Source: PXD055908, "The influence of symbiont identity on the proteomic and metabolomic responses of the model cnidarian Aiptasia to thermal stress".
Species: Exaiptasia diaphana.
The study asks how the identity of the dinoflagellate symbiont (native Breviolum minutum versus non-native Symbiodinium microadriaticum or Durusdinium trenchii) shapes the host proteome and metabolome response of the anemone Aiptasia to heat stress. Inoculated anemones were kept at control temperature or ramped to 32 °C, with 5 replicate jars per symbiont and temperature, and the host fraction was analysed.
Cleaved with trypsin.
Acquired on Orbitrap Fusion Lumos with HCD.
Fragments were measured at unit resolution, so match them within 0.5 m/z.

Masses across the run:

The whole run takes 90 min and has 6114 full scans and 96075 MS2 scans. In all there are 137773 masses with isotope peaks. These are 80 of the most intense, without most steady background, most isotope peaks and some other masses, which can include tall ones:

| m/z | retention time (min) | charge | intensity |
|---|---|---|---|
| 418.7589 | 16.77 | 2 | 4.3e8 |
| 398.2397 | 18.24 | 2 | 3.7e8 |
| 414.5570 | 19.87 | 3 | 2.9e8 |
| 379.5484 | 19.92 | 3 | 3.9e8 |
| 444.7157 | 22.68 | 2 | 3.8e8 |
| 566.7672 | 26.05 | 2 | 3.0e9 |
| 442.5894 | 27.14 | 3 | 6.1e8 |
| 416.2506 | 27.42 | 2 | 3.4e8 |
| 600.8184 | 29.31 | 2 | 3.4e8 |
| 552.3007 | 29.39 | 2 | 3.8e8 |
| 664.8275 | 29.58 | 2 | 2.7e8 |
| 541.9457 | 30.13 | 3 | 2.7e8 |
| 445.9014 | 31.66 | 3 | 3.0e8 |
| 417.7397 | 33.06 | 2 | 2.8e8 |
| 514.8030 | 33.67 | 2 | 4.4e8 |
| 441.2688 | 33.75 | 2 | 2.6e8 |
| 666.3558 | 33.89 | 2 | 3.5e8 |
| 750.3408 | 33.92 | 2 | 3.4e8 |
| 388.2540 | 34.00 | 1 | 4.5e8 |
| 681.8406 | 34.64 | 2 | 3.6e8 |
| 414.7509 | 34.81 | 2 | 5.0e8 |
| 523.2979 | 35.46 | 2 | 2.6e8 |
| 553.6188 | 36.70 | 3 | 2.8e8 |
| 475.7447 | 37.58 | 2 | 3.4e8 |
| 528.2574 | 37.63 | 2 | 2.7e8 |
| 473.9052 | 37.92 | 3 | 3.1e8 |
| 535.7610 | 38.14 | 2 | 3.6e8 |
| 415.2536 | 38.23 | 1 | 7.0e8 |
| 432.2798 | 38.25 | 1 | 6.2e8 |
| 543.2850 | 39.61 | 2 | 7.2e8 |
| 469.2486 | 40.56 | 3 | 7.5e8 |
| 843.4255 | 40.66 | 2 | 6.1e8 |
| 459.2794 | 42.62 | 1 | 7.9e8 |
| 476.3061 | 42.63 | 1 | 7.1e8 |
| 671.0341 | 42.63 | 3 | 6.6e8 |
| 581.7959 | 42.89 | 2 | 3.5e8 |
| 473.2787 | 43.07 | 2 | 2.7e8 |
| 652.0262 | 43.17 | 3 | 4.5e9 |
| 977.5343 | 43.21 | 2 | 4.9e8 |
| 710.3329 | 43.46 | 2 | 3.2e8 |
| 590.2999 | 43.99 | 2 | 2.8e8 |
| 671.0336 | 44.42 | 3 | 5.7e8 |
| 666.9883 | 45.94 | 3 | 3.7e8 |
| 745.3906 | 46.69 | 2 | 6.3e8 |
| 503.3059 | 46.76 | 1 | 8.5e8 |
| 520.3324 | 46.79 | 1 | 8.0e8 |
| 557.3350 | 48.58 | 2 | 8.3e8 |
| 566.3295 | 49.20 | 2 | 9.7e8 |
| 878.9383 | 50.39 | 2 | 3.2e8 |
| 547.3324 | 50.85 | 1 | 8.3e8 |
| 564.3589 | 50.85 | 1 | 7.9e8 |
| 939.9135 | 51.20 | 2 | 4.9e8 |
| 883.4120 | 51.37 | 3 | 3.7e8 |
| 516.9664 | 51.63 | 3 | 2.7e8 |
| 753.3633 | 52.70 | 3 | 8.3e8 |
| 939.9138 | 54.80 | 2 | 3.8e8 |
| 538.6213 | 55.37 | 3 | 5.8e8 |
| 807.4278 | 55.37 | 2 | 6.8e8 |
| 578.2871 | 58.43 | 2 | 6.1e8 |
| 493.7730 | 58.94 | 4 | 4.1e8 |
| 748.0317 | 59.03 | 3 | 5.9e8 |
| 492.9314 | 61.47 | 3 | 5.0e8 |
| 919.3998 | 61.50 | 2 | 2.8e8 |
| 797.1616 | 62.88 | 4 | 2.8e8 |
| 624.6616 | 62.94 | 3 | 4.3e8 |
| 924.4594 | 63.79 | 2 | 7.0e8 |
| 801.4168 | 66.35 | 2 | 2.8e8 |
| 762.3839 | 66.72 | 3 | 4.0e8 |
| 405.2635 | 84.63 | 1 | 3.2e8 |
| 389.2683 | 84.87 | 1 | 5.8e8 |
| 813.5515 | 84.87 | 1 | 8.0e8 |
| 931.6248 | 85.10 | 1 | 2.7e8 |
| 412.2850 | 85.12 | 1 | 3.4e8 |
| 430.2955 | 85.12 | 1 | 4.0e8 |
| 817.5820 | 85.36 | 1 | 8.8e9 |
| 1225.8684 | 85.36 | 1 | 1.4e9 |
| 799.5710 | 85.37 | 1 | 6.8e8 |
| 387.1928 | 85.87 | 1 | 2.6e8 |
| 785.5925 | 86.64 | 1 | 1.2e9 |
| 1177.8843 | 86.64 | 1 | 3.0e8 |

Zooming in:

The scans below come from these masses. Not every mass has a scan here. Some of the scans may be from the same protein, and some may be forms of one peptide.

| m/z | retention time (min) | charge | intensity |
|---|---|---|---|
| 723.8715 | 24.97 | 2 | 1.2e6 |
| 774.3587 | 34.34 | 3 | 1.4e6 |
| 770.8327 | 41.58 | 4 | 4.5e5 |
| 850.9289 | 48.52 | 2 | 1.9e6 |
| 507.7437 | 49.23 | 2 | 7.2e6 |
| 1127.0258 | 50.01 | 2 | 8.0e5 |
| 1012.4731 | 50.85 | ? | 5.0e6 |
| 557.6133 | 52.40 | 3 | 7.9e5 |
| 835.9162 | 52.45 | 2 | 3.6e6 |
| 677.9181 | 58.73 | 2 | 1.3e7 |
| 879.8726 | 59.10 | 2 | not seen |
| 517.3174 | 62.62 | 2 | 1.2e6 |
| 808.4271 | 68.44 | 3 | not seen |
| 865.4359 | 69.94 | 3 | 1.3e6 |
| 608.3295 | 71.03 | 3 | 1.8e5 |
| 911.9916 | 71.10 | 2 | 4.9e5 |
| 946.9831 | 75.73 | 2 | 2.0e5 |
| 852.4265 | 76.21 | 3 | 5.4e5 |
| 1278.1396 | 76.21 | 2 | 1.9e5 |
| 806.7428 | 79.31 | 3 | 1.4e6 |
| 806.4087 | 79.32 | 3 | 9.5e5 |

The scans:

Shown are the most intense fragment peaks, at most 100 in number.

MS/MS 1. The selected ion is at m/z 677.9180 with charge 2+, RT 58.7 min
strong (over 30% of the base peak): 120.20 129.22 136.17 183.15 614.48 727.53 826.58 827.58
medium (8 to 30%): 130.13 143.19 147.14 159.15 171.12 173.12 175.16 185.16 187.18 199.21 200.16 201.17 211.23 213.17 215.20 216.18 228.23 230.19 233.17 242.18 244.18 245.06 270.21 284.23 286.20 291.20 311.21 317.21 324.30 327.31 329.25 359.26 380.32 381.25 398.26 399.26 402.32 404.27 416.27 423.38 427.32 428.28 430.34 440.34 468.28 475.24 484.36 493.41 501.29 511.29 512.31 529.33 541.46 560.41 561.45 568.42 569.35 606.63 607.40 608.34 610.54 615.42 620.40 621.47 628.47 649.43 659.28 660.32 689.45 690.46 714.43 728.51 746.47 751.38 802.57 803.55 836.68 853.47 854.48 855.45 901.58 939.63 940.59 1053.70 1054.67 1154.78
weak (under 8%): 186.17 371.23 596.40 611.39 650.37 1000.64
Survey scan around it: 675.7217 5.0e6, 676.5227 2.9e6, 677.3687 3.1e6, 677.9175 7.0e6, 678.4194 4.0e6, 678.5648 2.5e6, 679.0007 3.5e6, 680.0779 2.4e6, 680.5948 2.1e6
ID: VTTNIVIPIIGSK (99%)
Source protein: Uncharacterized protein (A0A913XGS4)
Peak labels:
* 614.48 = y6
* 826.58 = y8
* 727.53 = y7
* 129.22 = y1-H2O
* 827.58 = y8 iso1
* 183.15 = b2-H2O
* 216.18 = y2-H2O
* 939.63 = y9
* 615.42 = y6 iso1
* 201.17 = b2
* 284.23 = b3-H2O
* 173.12 = a2
* 404.27 = y4
* 728.51 = y7 iso1
* 147.14 = y1
* 291.20 = y3
* 1053.70 = y10
* 529.33 = b5
* 398.26 = b4-H2O
* 416.27 = b4
* 501.29 = a5
* 1154.78 = y11
* 512.31 = b5-NH3
* 940.59 = y9 iso1
* 1054.67 = y10 iso1
* 628.47 = b6 or y12^2
* 511.29 = b5-H2O
* 596.40 = y6-H2O

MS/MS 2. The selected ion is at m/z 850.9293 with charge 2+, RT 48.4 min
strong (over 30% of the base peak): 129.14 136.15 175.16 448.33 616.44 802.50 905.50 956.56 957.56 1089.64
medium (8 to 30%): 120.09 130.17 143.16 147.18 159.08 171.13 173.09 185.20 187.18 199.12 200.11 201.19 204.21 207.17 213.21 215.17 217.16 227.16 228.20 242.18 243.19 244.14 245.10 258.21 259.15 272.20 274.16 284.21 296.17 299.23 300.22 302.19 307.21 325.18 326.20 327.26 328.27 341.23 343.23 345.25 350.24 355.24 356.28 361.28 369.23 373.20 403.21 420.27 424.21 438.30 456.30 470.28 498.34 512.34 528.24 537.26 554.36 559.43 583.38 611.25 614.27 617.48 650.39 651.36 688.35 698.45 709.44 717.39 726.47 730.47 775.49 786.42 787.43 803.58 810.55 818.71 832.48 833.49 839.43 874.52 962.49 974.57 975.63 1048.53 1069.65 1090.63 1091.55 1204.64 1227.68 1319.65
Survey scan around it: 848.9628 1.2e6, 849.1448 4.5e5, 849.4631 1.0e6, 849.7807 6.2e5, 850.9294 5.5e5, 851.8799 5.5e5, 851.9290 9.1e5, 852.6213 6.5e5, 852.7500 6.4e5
ID: DGVTTGTIPENPVLC(+57.02)K (99%)
Source protein: Protein DD3-3 (A0A913WQ21)
Peak labels:
* 956.56 = y8
* 129.14 = y1-H2O
* 957.56 = y8 iso1
* 616.44 = y5
* 345.25 = a4
* 147.18 = y1
* 420.27 = y3
* 307.21 = y2
* 272.20 = b3
* 1069.65 = y9
* 244.14 = a3
* 373.20 = b4
* 403.21 = y3-NH3
* 355.24 = b4-H2O
* 730.47 = y6
* 456.30 = b5-H2O
* 1227.68 = y11
* 173.09 = b2
* 617.48 = y5 iso1

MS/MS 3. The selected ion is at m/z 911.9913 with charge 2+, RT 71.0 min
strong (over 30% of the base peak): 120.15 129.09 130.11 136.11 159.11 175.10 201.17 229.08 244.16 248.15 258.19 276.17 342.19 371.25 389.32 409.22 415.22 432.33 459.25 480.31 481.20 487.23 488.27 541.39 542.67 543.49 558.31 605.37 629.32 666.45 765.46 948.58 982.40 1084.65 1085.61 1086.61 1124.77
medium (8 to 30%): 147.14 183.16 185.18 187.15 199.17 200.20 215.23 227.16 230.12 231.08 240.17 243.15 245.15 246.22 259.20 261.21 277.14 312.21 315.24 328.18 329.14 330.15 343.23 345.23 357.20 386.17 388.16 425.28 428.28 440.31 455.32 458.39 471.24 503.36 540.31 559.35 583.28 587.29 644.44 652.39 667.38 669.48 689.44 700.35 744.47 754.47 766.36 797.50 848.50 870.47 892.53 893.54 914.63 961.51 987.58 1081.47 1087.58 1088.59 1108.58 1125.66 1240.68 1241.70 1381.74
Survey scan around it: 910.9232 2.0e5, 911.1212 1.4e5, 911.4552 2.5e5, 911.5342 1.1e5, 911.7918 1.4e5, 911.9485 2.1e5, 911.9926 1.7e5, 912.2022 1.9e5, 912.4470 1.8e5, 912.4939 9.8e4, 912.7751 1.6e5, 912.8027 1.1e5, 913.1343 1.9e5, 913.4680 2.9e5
ID: (+57.02)-AFLVVQFLDQPM(+15.99)LTK (85%)
Source protein: Ig-like domain-containing protein (A0A913YVH5)
Peak labels:
* 120.15 = F immonium
* 389.32 = b3
* 276.17 = b2
* 248.15 = y2 or a2
* 258.19 = b2-H2O
* 129.09 = b1
* 605.37 = y5
* 371.25 = b3-H2O
* 587.29 = b5
* 147.14 = y1
* 961.51 = y8
* 1108.58 = y9
* 848.50 = y7

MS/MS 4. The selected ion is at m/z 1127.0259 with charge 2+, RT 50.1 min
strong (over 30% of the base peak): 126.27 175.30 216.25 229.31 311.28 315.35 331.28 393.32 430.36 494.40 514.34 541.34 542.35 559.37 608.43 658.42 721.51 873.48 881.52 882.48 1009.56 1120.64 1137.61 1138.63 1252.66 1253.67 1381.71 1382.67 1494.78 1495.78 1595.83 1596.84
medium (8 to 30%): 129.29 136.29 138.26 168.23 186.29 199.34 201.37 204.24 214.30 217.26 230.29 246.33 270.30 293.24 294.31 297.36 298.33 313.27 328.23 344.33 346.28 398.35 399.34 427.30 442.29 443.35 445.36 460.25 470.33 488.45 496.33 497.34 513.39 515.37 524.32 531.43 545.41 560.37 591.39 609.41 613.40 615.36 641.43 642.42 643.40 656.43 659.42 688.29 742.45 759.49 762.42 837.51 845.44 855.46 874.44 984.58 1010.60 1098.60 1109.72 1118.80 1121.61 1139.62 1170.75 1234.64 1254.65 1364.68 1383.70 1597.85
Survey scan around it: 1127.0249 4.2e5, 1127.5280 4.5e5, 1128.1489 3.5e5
ID: VEDTNVTLEDQQC(+57.02)INTFAR (99%)
Source protein: Prefoldin subunit 4 (A0A913WRF1)
Peak labels:
* 1381.71 = y11
* 1252.66 = y10
* 1137.61 = y9
* 1382.67 = y11 iso1
* 608.43 = y5
* 1138.63 = y9 iso1
* 881.52 = y7
* 1595.83 = y13
* 1253.67 = y10 iso1
* 1009.56 = y8
* 559.37 = b5
* 1596.84 = y13 iso1
* 1494.78 = y12
* 658.42 = b6
* 494.40 = y4
* 541.34 = b5-H2O
* 1495.78 = y12 iso1
* 721.51 = y6
* 882.48 = y7 iso1
* 175.30 = y1
* 229.31 = b2
* 393.32 = y3
* 1010.60 = y8 iso1
* 344.33 = b3
* 246.33 = y2
* 445.36 = b4
* 609.41 = y5 iso1
* 427.30 = b4-H2O
* 560.37 = b5 iso1
* 641.43 = b6-NH3
* 742.45 = b7-NH3
* 659.42 = b6 iso1
* 984.58 = b9-NH3
* 591.39 = y5-NH3
* 1364.68 = y11-NH3
* 1098.60 = b10-H2O
* 1234.64 = y10-H2O
* 759.49 = b7
* 855.46 = b8-NH3

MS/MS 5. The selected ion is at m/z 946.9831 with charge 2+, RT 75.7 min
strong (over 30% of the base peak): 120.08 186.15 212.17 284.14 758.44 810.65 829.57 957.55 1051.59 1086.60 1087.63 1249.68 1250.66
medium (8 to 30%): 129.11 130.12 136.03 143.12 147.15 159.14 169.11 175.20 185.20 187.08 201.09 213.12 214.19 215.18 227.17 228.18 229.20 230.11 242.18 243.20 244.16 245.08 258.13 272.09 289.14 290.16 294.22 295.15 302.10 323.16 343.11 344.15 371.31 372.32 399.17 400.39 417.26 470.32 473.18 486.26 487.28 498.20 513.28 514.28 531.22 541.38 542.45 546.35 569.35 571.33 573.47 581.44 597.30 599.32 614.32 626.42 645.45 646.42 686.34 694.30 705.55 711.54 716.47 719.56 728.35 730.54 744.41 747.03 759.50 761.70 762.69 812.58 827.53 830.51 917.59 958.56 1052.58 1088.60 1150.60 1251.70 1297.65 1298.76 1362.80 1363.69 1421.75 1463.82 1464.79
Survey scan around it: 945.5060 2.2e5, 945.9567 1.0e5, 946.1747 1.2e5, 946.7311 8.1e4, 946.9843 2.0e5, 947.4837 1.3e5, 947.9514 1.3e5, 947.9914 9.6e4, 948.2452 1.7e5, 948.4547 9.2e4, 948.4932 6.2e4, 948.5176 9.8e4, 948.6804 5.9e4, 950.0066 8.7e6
ID: DSVQTLYEQALVEIER (99%)
Source protein: Centrosomal protein of 135 kDa (A0A913XK14)
Peak labels:
* 1249.68 = y10
* 1250.66 = y10 iso1
* 1086.60 = y9
* 957.55 = y8
* 829.57 = y7
* 758.44 = y6
* 284.14 = b3-H2O
* 546.35 = y4
* 1362.80 = y11
* 645.45 = y5
* 1463.82 = y12
* 175.20 = y1
* 513.28 = b5-H2O
* 136.03 = Y immonium
* 1363.69 = y11 iso1
* 759.50 = y6 iso1
* 958.56 = y8 iso1
* 830.51 = y7 iso1
* 626.42 = b6-H2O
* 417.26 = y3
* 531.22 = b5
* 1464.79 = y12 iso1
* 302.10 = b3
* 185.20 = b2-H2O

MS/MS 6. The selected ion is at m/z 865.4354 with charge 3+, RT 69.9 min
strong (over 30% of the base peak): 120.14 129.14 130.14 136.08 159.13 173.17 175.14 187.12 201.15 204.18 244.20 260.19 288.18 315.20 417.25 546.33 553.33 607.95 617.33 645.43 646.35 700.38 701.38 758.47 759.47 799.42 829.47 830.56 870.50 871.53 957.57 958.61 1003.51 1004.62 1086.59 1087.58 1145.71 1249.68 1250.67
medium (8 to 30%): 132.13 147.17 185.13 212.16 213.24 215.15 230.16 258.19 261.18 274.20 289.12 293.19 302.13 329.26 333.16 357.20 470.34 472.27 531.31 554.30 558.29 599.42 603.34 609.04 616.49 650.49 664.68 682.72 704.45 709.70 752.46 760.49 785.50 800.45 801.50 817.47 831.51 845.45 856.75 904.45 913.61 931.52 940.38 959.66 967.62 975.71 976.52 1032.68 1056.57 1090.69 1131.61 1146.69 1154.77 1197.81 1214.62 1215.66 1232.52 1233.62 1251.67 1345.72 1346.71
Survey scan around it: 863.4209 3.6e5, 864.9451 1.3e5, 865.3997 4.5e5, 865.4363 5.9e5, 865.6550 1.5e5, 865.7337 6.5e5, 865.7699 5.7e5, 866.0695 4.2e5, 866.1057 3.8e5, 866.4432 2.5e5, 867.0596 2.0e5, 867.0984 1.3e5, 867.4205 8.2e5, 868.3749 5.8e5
Relative to scan 5, the neutral mass is about 701.33 Da heavier. Recurring here: that scan's y3, y4, y5, y6, y7, y8, y9 and y10. Shifted by that mass: that scan's b3 to 1003.51 (b9 here), b5 to 1232.52 (b11 here).
ID: SLTEDRDSVQTLYEQALVEIER (99%)
Source protein: Centrosomal protein of 135 kDa (A0A913XK14)
Peak labels:
* 1249.68 = y10
* 758.47 = y6
* 645.43 = y5
* 957.57 = y8
* 829.47 = y7
* 1086.59 = y9
* 1250.67 = y10 iso1
* 136.08 = Y immonium
* 1087.58 = y9 iso1
* 546.33 = y4
* 958.61 = y8 iso1
* 1003.51 = b9
* 830.56 = y7 iso1
* 201.15 = b2
* 175.14 = y1
* 173.17 = a2
* 759.47 = y6 iso1
* 646.35 = y5 iso1
* 417.25 = y3
* 1131.61 = b10
* 1232.52 = b11
* 1214.62 = b11-H2O
* 1233.62 = b11 iso1
* 1345.72 = b12
* 1215.66 = b11-H2O iso1
* 1346.71 = b12 iso1
* 817.47 = b7
* 975.71 = b17^2
* 904.45 = b8
* 302.13 = b3
* 1197.81 = y20^2

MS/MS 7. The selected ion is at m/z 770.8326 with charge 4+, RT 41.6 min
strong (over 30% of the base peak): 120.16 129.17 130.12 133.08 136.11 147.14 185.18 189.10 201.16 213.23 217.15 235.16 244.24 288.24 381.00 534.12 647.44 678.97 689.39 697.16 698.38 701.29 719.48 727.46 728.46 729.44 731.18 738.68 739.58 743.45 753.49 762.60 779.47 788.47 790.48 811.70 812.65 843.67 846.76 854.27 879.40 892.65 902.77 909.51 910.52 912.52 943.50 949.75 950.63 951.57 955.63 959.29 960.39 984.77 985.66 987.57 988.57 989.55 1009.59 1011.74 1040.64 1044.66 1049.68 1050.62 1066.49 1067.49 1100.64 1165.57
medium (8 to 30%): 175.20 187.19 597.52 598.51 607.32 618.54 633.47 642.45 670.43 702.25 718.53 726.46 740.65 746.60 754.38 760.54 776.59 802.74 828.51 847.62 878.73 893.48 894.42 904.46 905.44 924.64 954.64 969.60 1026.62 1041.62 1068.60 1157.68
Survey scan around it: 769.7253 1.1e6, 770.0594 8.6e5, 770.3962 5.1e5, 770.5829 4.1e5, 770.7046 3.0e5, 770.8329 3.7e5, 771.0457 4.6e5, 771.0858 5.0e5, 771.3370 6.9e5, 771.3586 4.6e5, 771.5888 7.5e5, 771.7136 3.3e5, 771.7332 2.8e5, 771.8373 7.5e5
ID: no reliable match

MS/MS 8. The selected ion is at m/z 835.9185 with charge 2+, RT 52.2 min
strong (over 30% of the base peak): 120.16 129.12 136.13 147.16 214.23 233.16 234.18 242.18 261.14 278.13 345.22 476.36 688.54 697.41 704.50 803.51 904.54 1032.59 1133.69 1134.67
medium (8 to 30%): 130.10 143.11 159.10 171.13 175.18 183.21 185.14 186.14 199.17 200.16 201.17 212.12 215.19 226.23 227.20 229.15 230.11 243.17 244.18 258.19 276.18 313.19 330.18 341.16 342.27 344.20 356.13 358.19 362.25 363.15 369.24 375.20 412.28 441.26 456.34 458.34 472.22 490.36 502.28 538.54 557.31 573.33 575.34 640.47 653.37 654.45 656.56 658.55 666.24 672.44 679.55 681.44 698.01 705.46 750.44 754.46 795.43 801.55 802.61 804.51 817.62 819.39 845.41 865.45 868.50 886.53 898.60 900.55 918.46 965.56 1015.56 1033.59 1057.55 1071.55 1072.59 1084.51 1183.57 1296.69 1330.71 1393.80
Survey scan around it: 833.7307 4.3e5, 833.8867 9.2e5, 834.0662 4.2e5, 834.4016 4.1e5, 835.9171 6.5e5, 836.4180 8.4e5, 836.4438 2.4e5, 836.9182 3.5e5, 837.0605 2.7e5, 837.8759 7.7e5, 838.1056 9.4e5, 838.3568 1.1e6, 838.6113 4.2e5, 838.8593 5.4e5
ID: YNPYTQTVEVIESK (99%)
Source protein: phenylalanine 4-monooxygenase (A0A913YE33)
Peak labels:
* 1133.69 = y10
* 129.12 = y1-H2O
* 904.54 = y8
* 261.14 = b2-NH3
* 278.13 = b2
* 697.41 = y12^2
* 803.51 = y7
* 704.50 = y6
* 147.16 = y1
* 476.36 = y4
* 1032.59 = y9
* 345.22 = y3-H2O
* 1134.67 = y10 iso1
* 1393.80 = y12
* 1296.69 = y11
* 804.51 = y7 iso1
* 575.34 = y5
* 1015.56 = y9-NH3
* 1033.59 = y9 iso1
* 458.34 = y4-H2O
* 705.46 = y6 iso1
* 358.19 = b3-NH3
* 886.53 = y8-H2O
* 754.46 = y13^2
* 375.20 = b3
* 868.50 = b7
* 750.44 = b6-NH3

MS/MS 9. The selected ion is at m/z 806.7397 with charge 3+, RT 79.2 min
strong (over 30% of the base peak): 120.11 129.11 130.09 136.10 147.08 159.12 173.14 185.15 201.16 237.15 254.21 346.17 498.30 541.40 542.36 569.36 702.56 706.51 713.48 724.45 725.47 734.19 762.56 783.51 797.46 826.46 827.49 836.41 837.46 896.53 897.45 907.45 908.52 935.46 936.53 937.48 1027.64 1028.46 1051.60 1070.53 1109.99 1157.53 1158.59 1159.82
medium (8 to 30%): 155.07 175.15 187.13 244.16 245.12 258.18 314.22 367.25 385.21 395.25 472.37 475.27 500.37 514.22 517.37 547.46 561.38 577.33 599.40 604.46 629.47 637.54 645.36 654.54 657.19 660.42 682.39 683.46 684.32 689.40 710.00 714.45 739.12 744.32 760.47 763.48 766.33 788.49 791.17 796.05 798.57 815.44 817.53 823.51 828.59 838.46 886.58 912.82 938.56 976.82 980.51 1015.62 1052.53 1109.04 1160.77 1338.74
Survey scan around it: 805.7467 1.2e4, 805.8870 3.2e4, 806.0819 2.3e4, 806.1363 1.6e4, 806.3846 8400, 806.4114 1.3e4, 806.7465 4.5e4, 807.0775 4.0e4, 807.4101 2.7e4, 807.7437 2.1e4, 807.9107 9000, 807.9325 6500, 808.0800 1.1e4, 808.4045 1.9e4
ID: VTYTEDEIKTWDLVFSELTK isolated at M+1 (99%)
Source protein: phenylalanine 4-monooxygenase (A0A913YE33)
Peak labels:
* 136.10 = Y immonium
* 201.16 = b2
* 173.14 = a2
* 724.45 = y6
* 120.11 = F immonium
* 936.53 = y8
* 159.12 = W immonium
* 129.11 = y1-H2O
* 1027.64 = y17^2
* 734.19 = y12^2
* 937.48 = y8 iso1
* 1051.60 = y9
* 147.08 = y1
* 1338.74 = y11
* 823.51 = y7
* 912.82 = y15^2
* 1109.04 = y18^2
* 472.37 = y4-H2O
* 577.33 = y5

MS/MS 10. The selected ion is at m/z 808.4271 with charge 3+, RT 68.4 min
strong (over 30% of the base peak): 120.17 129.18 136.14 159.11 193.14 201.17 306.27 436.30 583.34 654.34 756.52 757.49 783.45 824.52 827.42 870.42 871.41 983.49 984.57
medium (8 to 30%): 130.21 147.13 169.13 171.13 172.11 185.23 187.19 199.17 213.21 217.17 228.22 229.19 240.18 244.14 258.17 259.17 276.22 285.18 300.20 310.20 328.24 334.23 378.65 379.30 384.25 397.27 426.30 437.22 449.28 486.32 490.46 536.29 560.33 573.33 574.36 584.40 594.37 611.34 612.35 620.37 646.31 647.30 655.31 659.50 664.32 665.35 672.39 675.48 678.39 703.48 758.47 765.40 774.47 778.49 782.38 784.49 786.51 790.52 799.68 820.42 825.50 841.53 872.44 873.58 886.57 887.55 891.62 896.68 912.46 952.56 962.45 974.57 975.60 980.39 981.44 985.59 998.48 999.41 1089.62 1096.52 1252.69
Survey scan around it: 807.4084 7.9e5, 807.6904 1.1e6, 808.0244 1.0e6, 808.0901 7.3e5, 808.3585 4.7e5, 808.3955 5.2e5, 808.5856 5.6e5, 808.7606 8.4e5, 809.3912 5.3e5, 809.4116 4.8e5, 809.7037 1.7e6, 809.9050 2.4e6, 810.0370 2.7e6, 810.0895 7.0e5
ID: GNIVQVYPAVEYDFAPNTLIAK isolated at M+1 (99%)
Source protein: Protein DD3-3 (A0A913WQ21)
Peak labels:
* 136.14 = Y immonium
* 756.52 = y7
* 120.17 = F immonium
* 129.18 = y1-H2O
* 827.42 = y8
* 285.18 = b3
* 974.57 = y9
* 147.13 = y1
* 172.11 = b2
* 1089.62 = y10
* 611.34 = b6
* 1252.69 = y11
* 384.25 = b4
* 426.30 = y4-H2O
* 975.60 = y9 iso1
* 659.50 = y6
* 774.47 = b7

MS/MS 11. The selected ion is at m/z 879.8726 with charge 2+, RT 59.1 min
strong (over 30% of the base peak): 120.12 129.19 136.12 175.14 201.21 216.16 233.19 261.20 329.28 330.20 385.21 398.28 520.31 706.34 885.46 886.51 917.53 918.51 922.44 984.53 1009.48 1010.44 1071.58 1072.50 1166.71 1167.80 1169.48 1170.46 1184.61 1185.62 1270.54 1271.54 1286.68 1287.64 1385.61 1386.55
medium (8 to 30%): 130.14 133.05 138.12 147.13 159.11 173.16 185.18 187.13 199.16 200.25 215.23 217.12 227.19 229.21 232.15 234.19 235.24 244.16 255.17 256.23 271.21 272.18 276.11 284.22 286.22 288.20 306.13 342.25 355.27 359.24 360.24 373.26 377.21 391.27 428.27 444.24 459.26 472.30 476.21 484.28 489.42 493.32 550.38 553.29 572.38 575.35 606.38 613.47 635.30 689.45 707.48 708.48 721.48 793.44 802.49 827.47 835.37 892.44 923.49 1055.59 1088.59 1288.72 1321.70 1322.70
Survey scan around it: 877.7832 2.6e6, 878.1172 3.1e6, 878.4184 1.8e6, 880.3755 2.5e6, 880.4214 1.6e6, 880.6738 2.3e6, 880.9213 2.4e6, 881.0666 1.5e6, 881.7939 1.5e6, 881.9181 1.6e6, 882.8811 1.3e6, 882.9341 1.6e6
ID: FLIDTC(+57.02)SSEADC(+57.02)GAGR (99%)
Source protein: Uncharacterized protein (A0A913XGS4)
Peak labels:
* 233.19 = a2
* 261.20 = b2
* 1385.61 = y13
* 1169.48 = y11
* 1009.48 = y10
* 1270.54 = y12
* 520.31 = y5
* 706.34 = y7
* 922.44 = y9
* 175.14 = y1
* 1271.54 = y12 iso1
* 1170.46 = y11 iso1
* 1010.44 = y10 iso1
* 1386.55 = y13 iso1
* 707.48 = y7 iso1
* 835.37 = y8
* 635.30 = y6
* 342.25 = y4-H2O
* 286.22 = y3-NH3
* 360.24 = y4
* 923.49 = y9 iso1
* 232.15 = y2
* 489.42 = b4
* 572.38 = b5-H2O

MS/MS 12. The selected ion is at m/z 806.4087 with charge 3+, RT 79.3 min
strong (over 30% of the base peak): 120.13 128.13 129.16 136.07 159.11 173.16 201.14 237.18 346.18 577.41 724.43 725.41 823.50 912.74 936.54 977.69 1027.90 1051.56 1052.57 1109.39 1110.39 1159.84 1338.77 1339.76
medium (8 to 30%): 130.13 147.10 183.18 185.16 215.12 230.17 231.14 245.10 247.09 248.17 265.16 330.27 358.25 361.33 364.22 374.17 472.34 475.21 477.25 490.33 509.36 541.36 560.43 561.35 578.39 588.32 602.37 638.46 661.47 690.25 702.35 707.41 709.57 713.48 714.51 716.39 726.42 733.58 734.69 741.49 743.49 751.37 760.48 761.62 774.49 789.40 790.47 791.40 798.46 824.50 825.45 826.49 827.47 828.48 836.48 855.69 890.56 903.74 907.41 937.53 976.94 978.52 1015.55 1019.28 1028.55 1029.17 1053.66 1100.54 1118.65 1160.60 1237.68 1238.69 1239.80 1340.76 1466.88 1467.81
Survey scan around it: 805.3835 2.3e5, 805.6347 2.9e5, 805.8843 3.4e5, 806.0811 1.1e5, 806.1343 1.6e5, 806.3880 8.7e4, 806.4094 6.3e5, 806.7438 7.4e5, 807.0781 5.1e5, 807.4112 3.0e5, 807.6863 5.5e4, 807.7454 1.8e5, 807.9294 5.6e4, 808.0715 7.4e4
ID: VTYTEDEIKTWDLVFSELTK (99%)
Source protein: phenylalanine 4-monooxygenase (A0A913YE33)
Peak labels:
* 136.07 = Y immonium
* 724.43 = y6
* 1027.90 = y17^2
* 1109.39 = y18^2
* 173.16 = a2
* 201.14 = b2
* 1159.84 = y19^2
* 936.54 = y8
* 129.16 = y1-H2O
* 577.41 = y5
* 725.41 = y6 iso1
* 120.13 = F immonium
* 823.50 = y7
* 912.74 = y15^2
* 1338.77 = y11
* 1051.56 = y9
* 346.18 = b3-H2O
* 159.11 = W immonium
* 1339.76 = y11 iso1
* 248.17 = y2
* 1237.68 = y10
* 1238.69 = y10 iso1
* 230.17 = y2-H2O
* 937.53 = y8 iso1
* 147.10 = y1
* 183.18 = b2-H2O
* 361.33 = y3
* 976.94 = y16^2
* 490.33 = y4
* 1466.88 = y12
* 1467.81 = y12 iso1
* 364.22 = b3
* 707.41 = y6-NH3
* 472.34 = y4-H2O
* 741.49 = b12^2
* 1029.17 = b17^2

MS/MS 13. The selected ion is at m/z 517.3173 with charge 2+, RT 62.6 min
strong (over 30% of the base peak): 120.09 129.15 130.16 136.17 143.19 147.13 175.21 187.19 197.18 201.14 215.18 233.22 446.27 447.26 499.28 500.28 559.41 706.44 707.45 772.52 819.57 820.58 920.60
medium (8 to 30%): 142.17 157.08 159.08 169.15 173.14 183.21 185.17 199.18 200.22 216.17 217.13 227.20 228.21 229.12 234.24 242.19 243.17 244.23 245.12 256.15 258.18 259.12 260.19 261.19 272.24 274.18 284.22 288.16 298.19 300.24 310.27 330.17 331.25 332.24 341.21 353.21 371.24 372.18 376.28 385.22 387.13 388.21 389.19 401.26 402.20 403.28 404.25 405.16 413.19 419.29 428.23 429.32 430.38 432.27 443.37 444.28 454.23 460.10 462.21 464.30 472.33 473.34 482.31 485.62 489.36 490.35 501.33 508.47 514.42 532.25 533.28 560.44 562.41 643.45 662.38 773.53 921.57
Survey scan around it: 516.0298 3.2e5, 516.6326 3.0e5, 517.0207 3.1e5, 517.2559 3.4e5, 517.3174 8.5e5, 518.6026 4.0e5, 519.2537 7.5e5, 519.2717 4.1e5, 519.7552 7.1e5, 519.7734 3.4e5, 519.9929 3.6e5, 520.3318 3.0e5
ID: LTLFIDALK (99%)
Source protein: phenylalanine 4-monooxygenase (A0A913YE33)
Peak labels:
* 120.09 = F immonium
* 187.19 = a2
* 706.44 = y6
* 819.57 = y7
* 215.18 = b2
* 129.15 = y1-H2O
* 820.58 = y7 iso1
* 559.41 = y5
* 707.45 = y6 iso1
* 920.60 = y8
* 197.18 = b2-H2O
* 147.13 = y1
* 446.27 = y4
* 508.47 = precursor-H2O^2
* 331.25 = y3
* 260.19 = y2
* 921.57 = y8 iso1
* 300.24 = a3
* 310.27 = b3-H2O
* 243.17 = y2-NH3
* 242.19 = y2-H2O

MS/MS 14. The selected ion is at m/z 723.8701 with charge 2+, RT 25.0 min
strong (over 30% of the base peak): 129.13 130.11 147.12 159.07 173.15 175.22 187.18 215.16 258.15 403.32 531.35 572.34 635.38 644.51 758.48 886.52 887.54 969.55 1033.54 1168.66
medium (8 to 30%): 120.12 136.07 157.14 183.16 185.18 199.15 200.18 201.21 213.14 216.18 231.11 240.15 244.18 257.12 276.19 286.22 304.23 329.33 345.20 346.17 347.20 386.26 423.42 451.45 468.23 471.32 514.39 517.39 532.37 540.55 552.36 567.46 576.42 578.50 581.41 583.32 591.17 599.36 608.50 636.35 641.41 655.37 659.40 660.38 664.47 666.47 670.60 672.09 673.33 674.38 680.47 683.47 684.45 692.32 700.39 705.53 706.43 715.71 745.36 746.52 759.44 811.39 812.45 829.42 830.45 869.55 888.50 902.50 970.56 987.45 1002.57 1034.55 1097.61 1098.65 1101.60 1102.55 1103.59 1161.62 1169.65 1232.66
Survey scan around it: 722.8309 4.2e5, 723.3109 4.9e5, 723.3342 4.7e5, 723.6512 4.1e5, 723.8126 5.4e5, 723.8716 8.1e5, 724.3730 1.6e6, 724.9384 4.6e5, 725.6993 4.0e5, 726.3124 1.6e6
ID: TLAQM(+15.99)QNIQVER (99%)
Source protein: Protein DD3-3 (A0A913WQ21)
Peak labels:
* 187.18 = a2
* 886.52 = y7
* 215.16 = b2
* 531.35 = y4
* 758.48 = y6
* 1033.54 = y8
* 175.22 = y1
* 644.51 = y5
* 887.54 = y7 iso1
* 403.32 = y3
* 258.15 = a3
* 304.23 = y2
* 1034.55 = y8 iso1
* 1232.66 = y10
* 532.37 = y4 iso1
* 581.41 = y9^2
* 759.44 = y6 iso1
* 286.22 = b3
* 1161.62 = y9
* 869.55 = y7-NH3
* 157.14 = y1-H2O
* 517.39 = y8^2
* 386.26 = a4 or y3-NH3

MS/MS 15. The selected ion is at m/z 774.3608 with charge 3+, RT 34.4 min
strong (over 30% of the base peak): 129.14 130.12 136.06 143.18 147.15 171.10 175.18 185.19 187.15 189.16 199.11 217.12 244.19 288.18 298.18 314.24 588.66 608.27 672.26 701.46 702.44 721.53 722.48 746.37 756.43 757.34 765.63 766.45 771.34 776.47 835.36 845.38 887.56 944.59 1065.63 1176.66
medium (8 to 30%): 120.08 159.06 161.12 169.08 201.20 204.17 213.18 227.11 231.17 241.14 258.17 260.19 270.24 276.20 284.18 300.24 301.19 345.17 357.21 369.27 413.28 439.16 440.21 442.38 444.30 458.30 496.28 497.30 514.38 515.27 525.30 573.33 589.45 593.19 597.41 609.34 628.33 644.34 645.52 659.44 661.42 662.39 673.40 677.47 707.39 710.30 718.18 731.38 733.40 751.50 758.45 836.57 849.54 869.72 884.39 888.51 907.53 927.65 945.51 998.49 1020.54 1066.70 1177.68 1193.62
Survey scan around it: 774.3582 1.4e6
ID: TSSEDNM(+15.99)VTFQTDKGGVYVAR (99%)
Source protein: Protein DD3-3 (A0A913WQ21)
Peak labels:
* 721.53 = y7 or y13^2
* 771.34 = y14^2
* 175.18 = y1
* 1065.63 = y10
* 189.16 = b2
* 136.06 = Y immonium
* 597.41 = y11^2
* 849.54 = y8
* 258.17 = b3-H2O
* 907.53 = b17^2
* 120.08 = F immonium
* 276.20 = b3
* 1066.70 = y10 iso1
* 1193.62 = y11
* 161.12 = a2
* 345.17 = y3

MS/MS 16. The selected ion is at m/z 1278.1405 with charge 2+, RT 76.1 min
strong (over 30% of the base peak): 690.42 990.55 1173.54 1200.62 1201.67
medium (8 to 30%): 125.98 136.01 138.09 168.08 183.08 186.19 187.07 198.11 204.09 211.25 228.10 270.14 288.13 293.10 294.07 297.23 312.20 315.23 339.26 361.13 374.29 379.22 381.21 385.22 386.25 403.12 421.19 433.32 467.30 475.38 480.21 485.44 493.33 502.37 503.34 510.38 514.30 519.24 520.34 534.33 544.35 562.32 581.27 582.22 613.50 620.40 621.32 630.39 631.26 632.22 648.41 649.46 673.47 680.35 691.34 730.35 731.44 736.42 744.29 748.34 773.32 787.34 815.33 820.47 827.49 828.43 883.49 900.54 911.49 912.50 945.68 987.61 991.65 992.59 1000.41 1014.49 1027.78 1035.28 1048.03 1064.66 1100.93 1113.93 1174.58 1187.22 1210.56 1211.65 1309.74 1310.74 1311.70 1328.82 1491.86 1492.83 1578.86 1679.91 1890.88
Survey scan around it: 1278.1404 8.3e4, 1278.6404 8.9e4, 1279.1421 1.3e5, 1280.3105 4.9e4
ID: TSVQSYPITSYQPIYFVAESFK (99%)
Source protein: phenylalanine 4-monooxygenase (A0A913YE33)
Peak labels:
* 1200.62 = y10
* 1201.67 = y10 iso1
* 990.55 = y8
* 270.14 = b3-H2O
* 827.49 = y7
* 503.34 = b5
* 381.21 = y3
* 1210.56 = b11-NH3
* 1311.70 = y11-NH3
* 288.13 = b3
* 581.27 = y5
* 1578.86 = y13
* 680.35 = y6
* 945.68 = y16^2
* 828.43 = y7 iso1
* 991.65 = y8 iso1
* 475.38 = a5
* 648.41 = b6-H2O
* 136.01 = Y immonium
* 510.38 = y4
* 1328.82 = y11
* 1679.91 = y14
* 1492.83 = y12 iso1
* 1491.86 = y12
* 1064.66 = b10
* 1211.65 = b11-NH3 iso1

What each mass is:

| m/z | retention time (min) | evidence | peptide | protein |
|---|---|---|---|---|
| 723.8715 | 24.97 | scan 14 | TLAQM(+15.99)QNIQVER | Protein DD3-3 (A0A913WQ21) |
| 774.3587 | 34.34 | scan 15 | TSSEDNM(+15.99)VTFQTDKGGVYVAR | Protein DD3-3 (A0A913WQ21) |
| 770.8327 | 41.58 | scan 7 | unknown | - |
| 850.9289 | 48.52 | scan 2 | DGVTTGTIPENPVLC(+57.02)K | Protein DD3-3 (A0A913WQ21) |
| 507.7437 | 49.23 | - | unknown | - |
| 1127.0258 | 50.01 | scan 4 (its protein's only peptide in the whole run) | VEDTNVTLEDQQC(+57.02)INTFAR | Prefoldin subunit 4 (A0A913WRF1) (rests on one peptide) |
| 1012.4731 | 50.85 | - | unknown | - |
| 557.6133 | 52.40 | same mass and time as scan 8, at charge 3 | YNPYTQTVEVIESK | phenylalanine 4-monooxygenase (A0A913YE33) |
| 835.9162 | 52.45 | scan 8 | YNPYTQTVEVIESK | phenylalanine 4-monooxygenase (A0A913YE33) |
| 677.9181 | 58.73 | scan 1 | VTTNIVIPIIGSK | Uncharacterized protein (A0A913XGS4) |
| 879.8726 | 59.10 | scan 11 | FLIDTC(+57.02)SSEADC(+57.02)GAGR | Uncharacterized protein (A0A913XGS4) |
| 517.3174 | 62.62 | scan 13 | LTLFIDALK | phenylalanine 4-monooxygenase (A0A913YE33) |
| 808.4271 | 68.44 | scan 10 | GNIVQVYPAVEYDFAPNTLIAK isolated at M+1 | Protein DD3-3 (A0A913WQ21) |
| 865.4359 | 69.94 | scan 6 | SLTEDRDSVQTLYEQALVEIER | Centrosomal protein of 135 kDa (A0A913XK14) |
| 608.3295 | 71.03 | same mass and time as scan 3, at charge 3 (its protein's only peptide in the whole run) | (+57.02)-AFLVVQFLDQPM(+15.99)LTK | Ig-like domain-containing protein (A0A913YVH5) (rests on one peptide) |
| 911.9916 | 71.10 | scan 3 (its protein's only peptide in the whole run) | (+57.02)-AFLVVQFLDQPM(+15.99)LTK | Ig-like domain-containing protein (A0A913YVH5) (rests on one peptide) |
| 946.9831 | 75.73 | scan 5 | DSVQTLYEQALVEIER | Centrosomal protein of 135 kDa (A0A913XK14) |
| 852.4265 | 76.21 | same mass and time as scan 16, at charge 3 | TSVQSYPITSYQPIYFVAESFK | phenylalanine 4-monooxygenase (A0A913YE33) |
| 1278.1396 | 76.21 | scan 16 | TSVQSYPITSYQPIYFVAESFK | phenylalanine 4-monooxygenase (A0A913YE33) |
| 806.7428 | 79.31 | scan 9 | VTYTEDEIKTWDLVFSELTK isolated at M+1 | phenylalanine 4-monooxygenase (A0A913YE33) |
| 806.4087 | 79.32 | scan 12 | VTYTEDEIKTWDLVFSELTK | phenylalanine 4-monooxygenase (A0A913YE33) |

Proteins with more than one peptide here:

- Scans 1 and 11: 2 peptides of Uncharacterized protein (A0A913XGS4). These scans cover residues 120-135 and 171-183 of its 193 residues.
- Scans 2, 10, 14 and 15: 4 peptides of Protein DD3-3 (A0A913WQ21). These scans cover residues 24-39, 349-370, 535-546 and 622-642 of its 696 residues.
- Scans 5 and 6: 2 peptides of Centrosomal protein of 135 kDa (A0A913XK14). These scans cover residues 578-599 of its 1234 residues.
- Scans 8, 9, 12, 13 and 16: 4 peptides of phenylalanine 4-monooxygenase (A0A913YE33). These scans cover residues 105-113, 196-215, 391-412 and 433-446 of its 471 residues.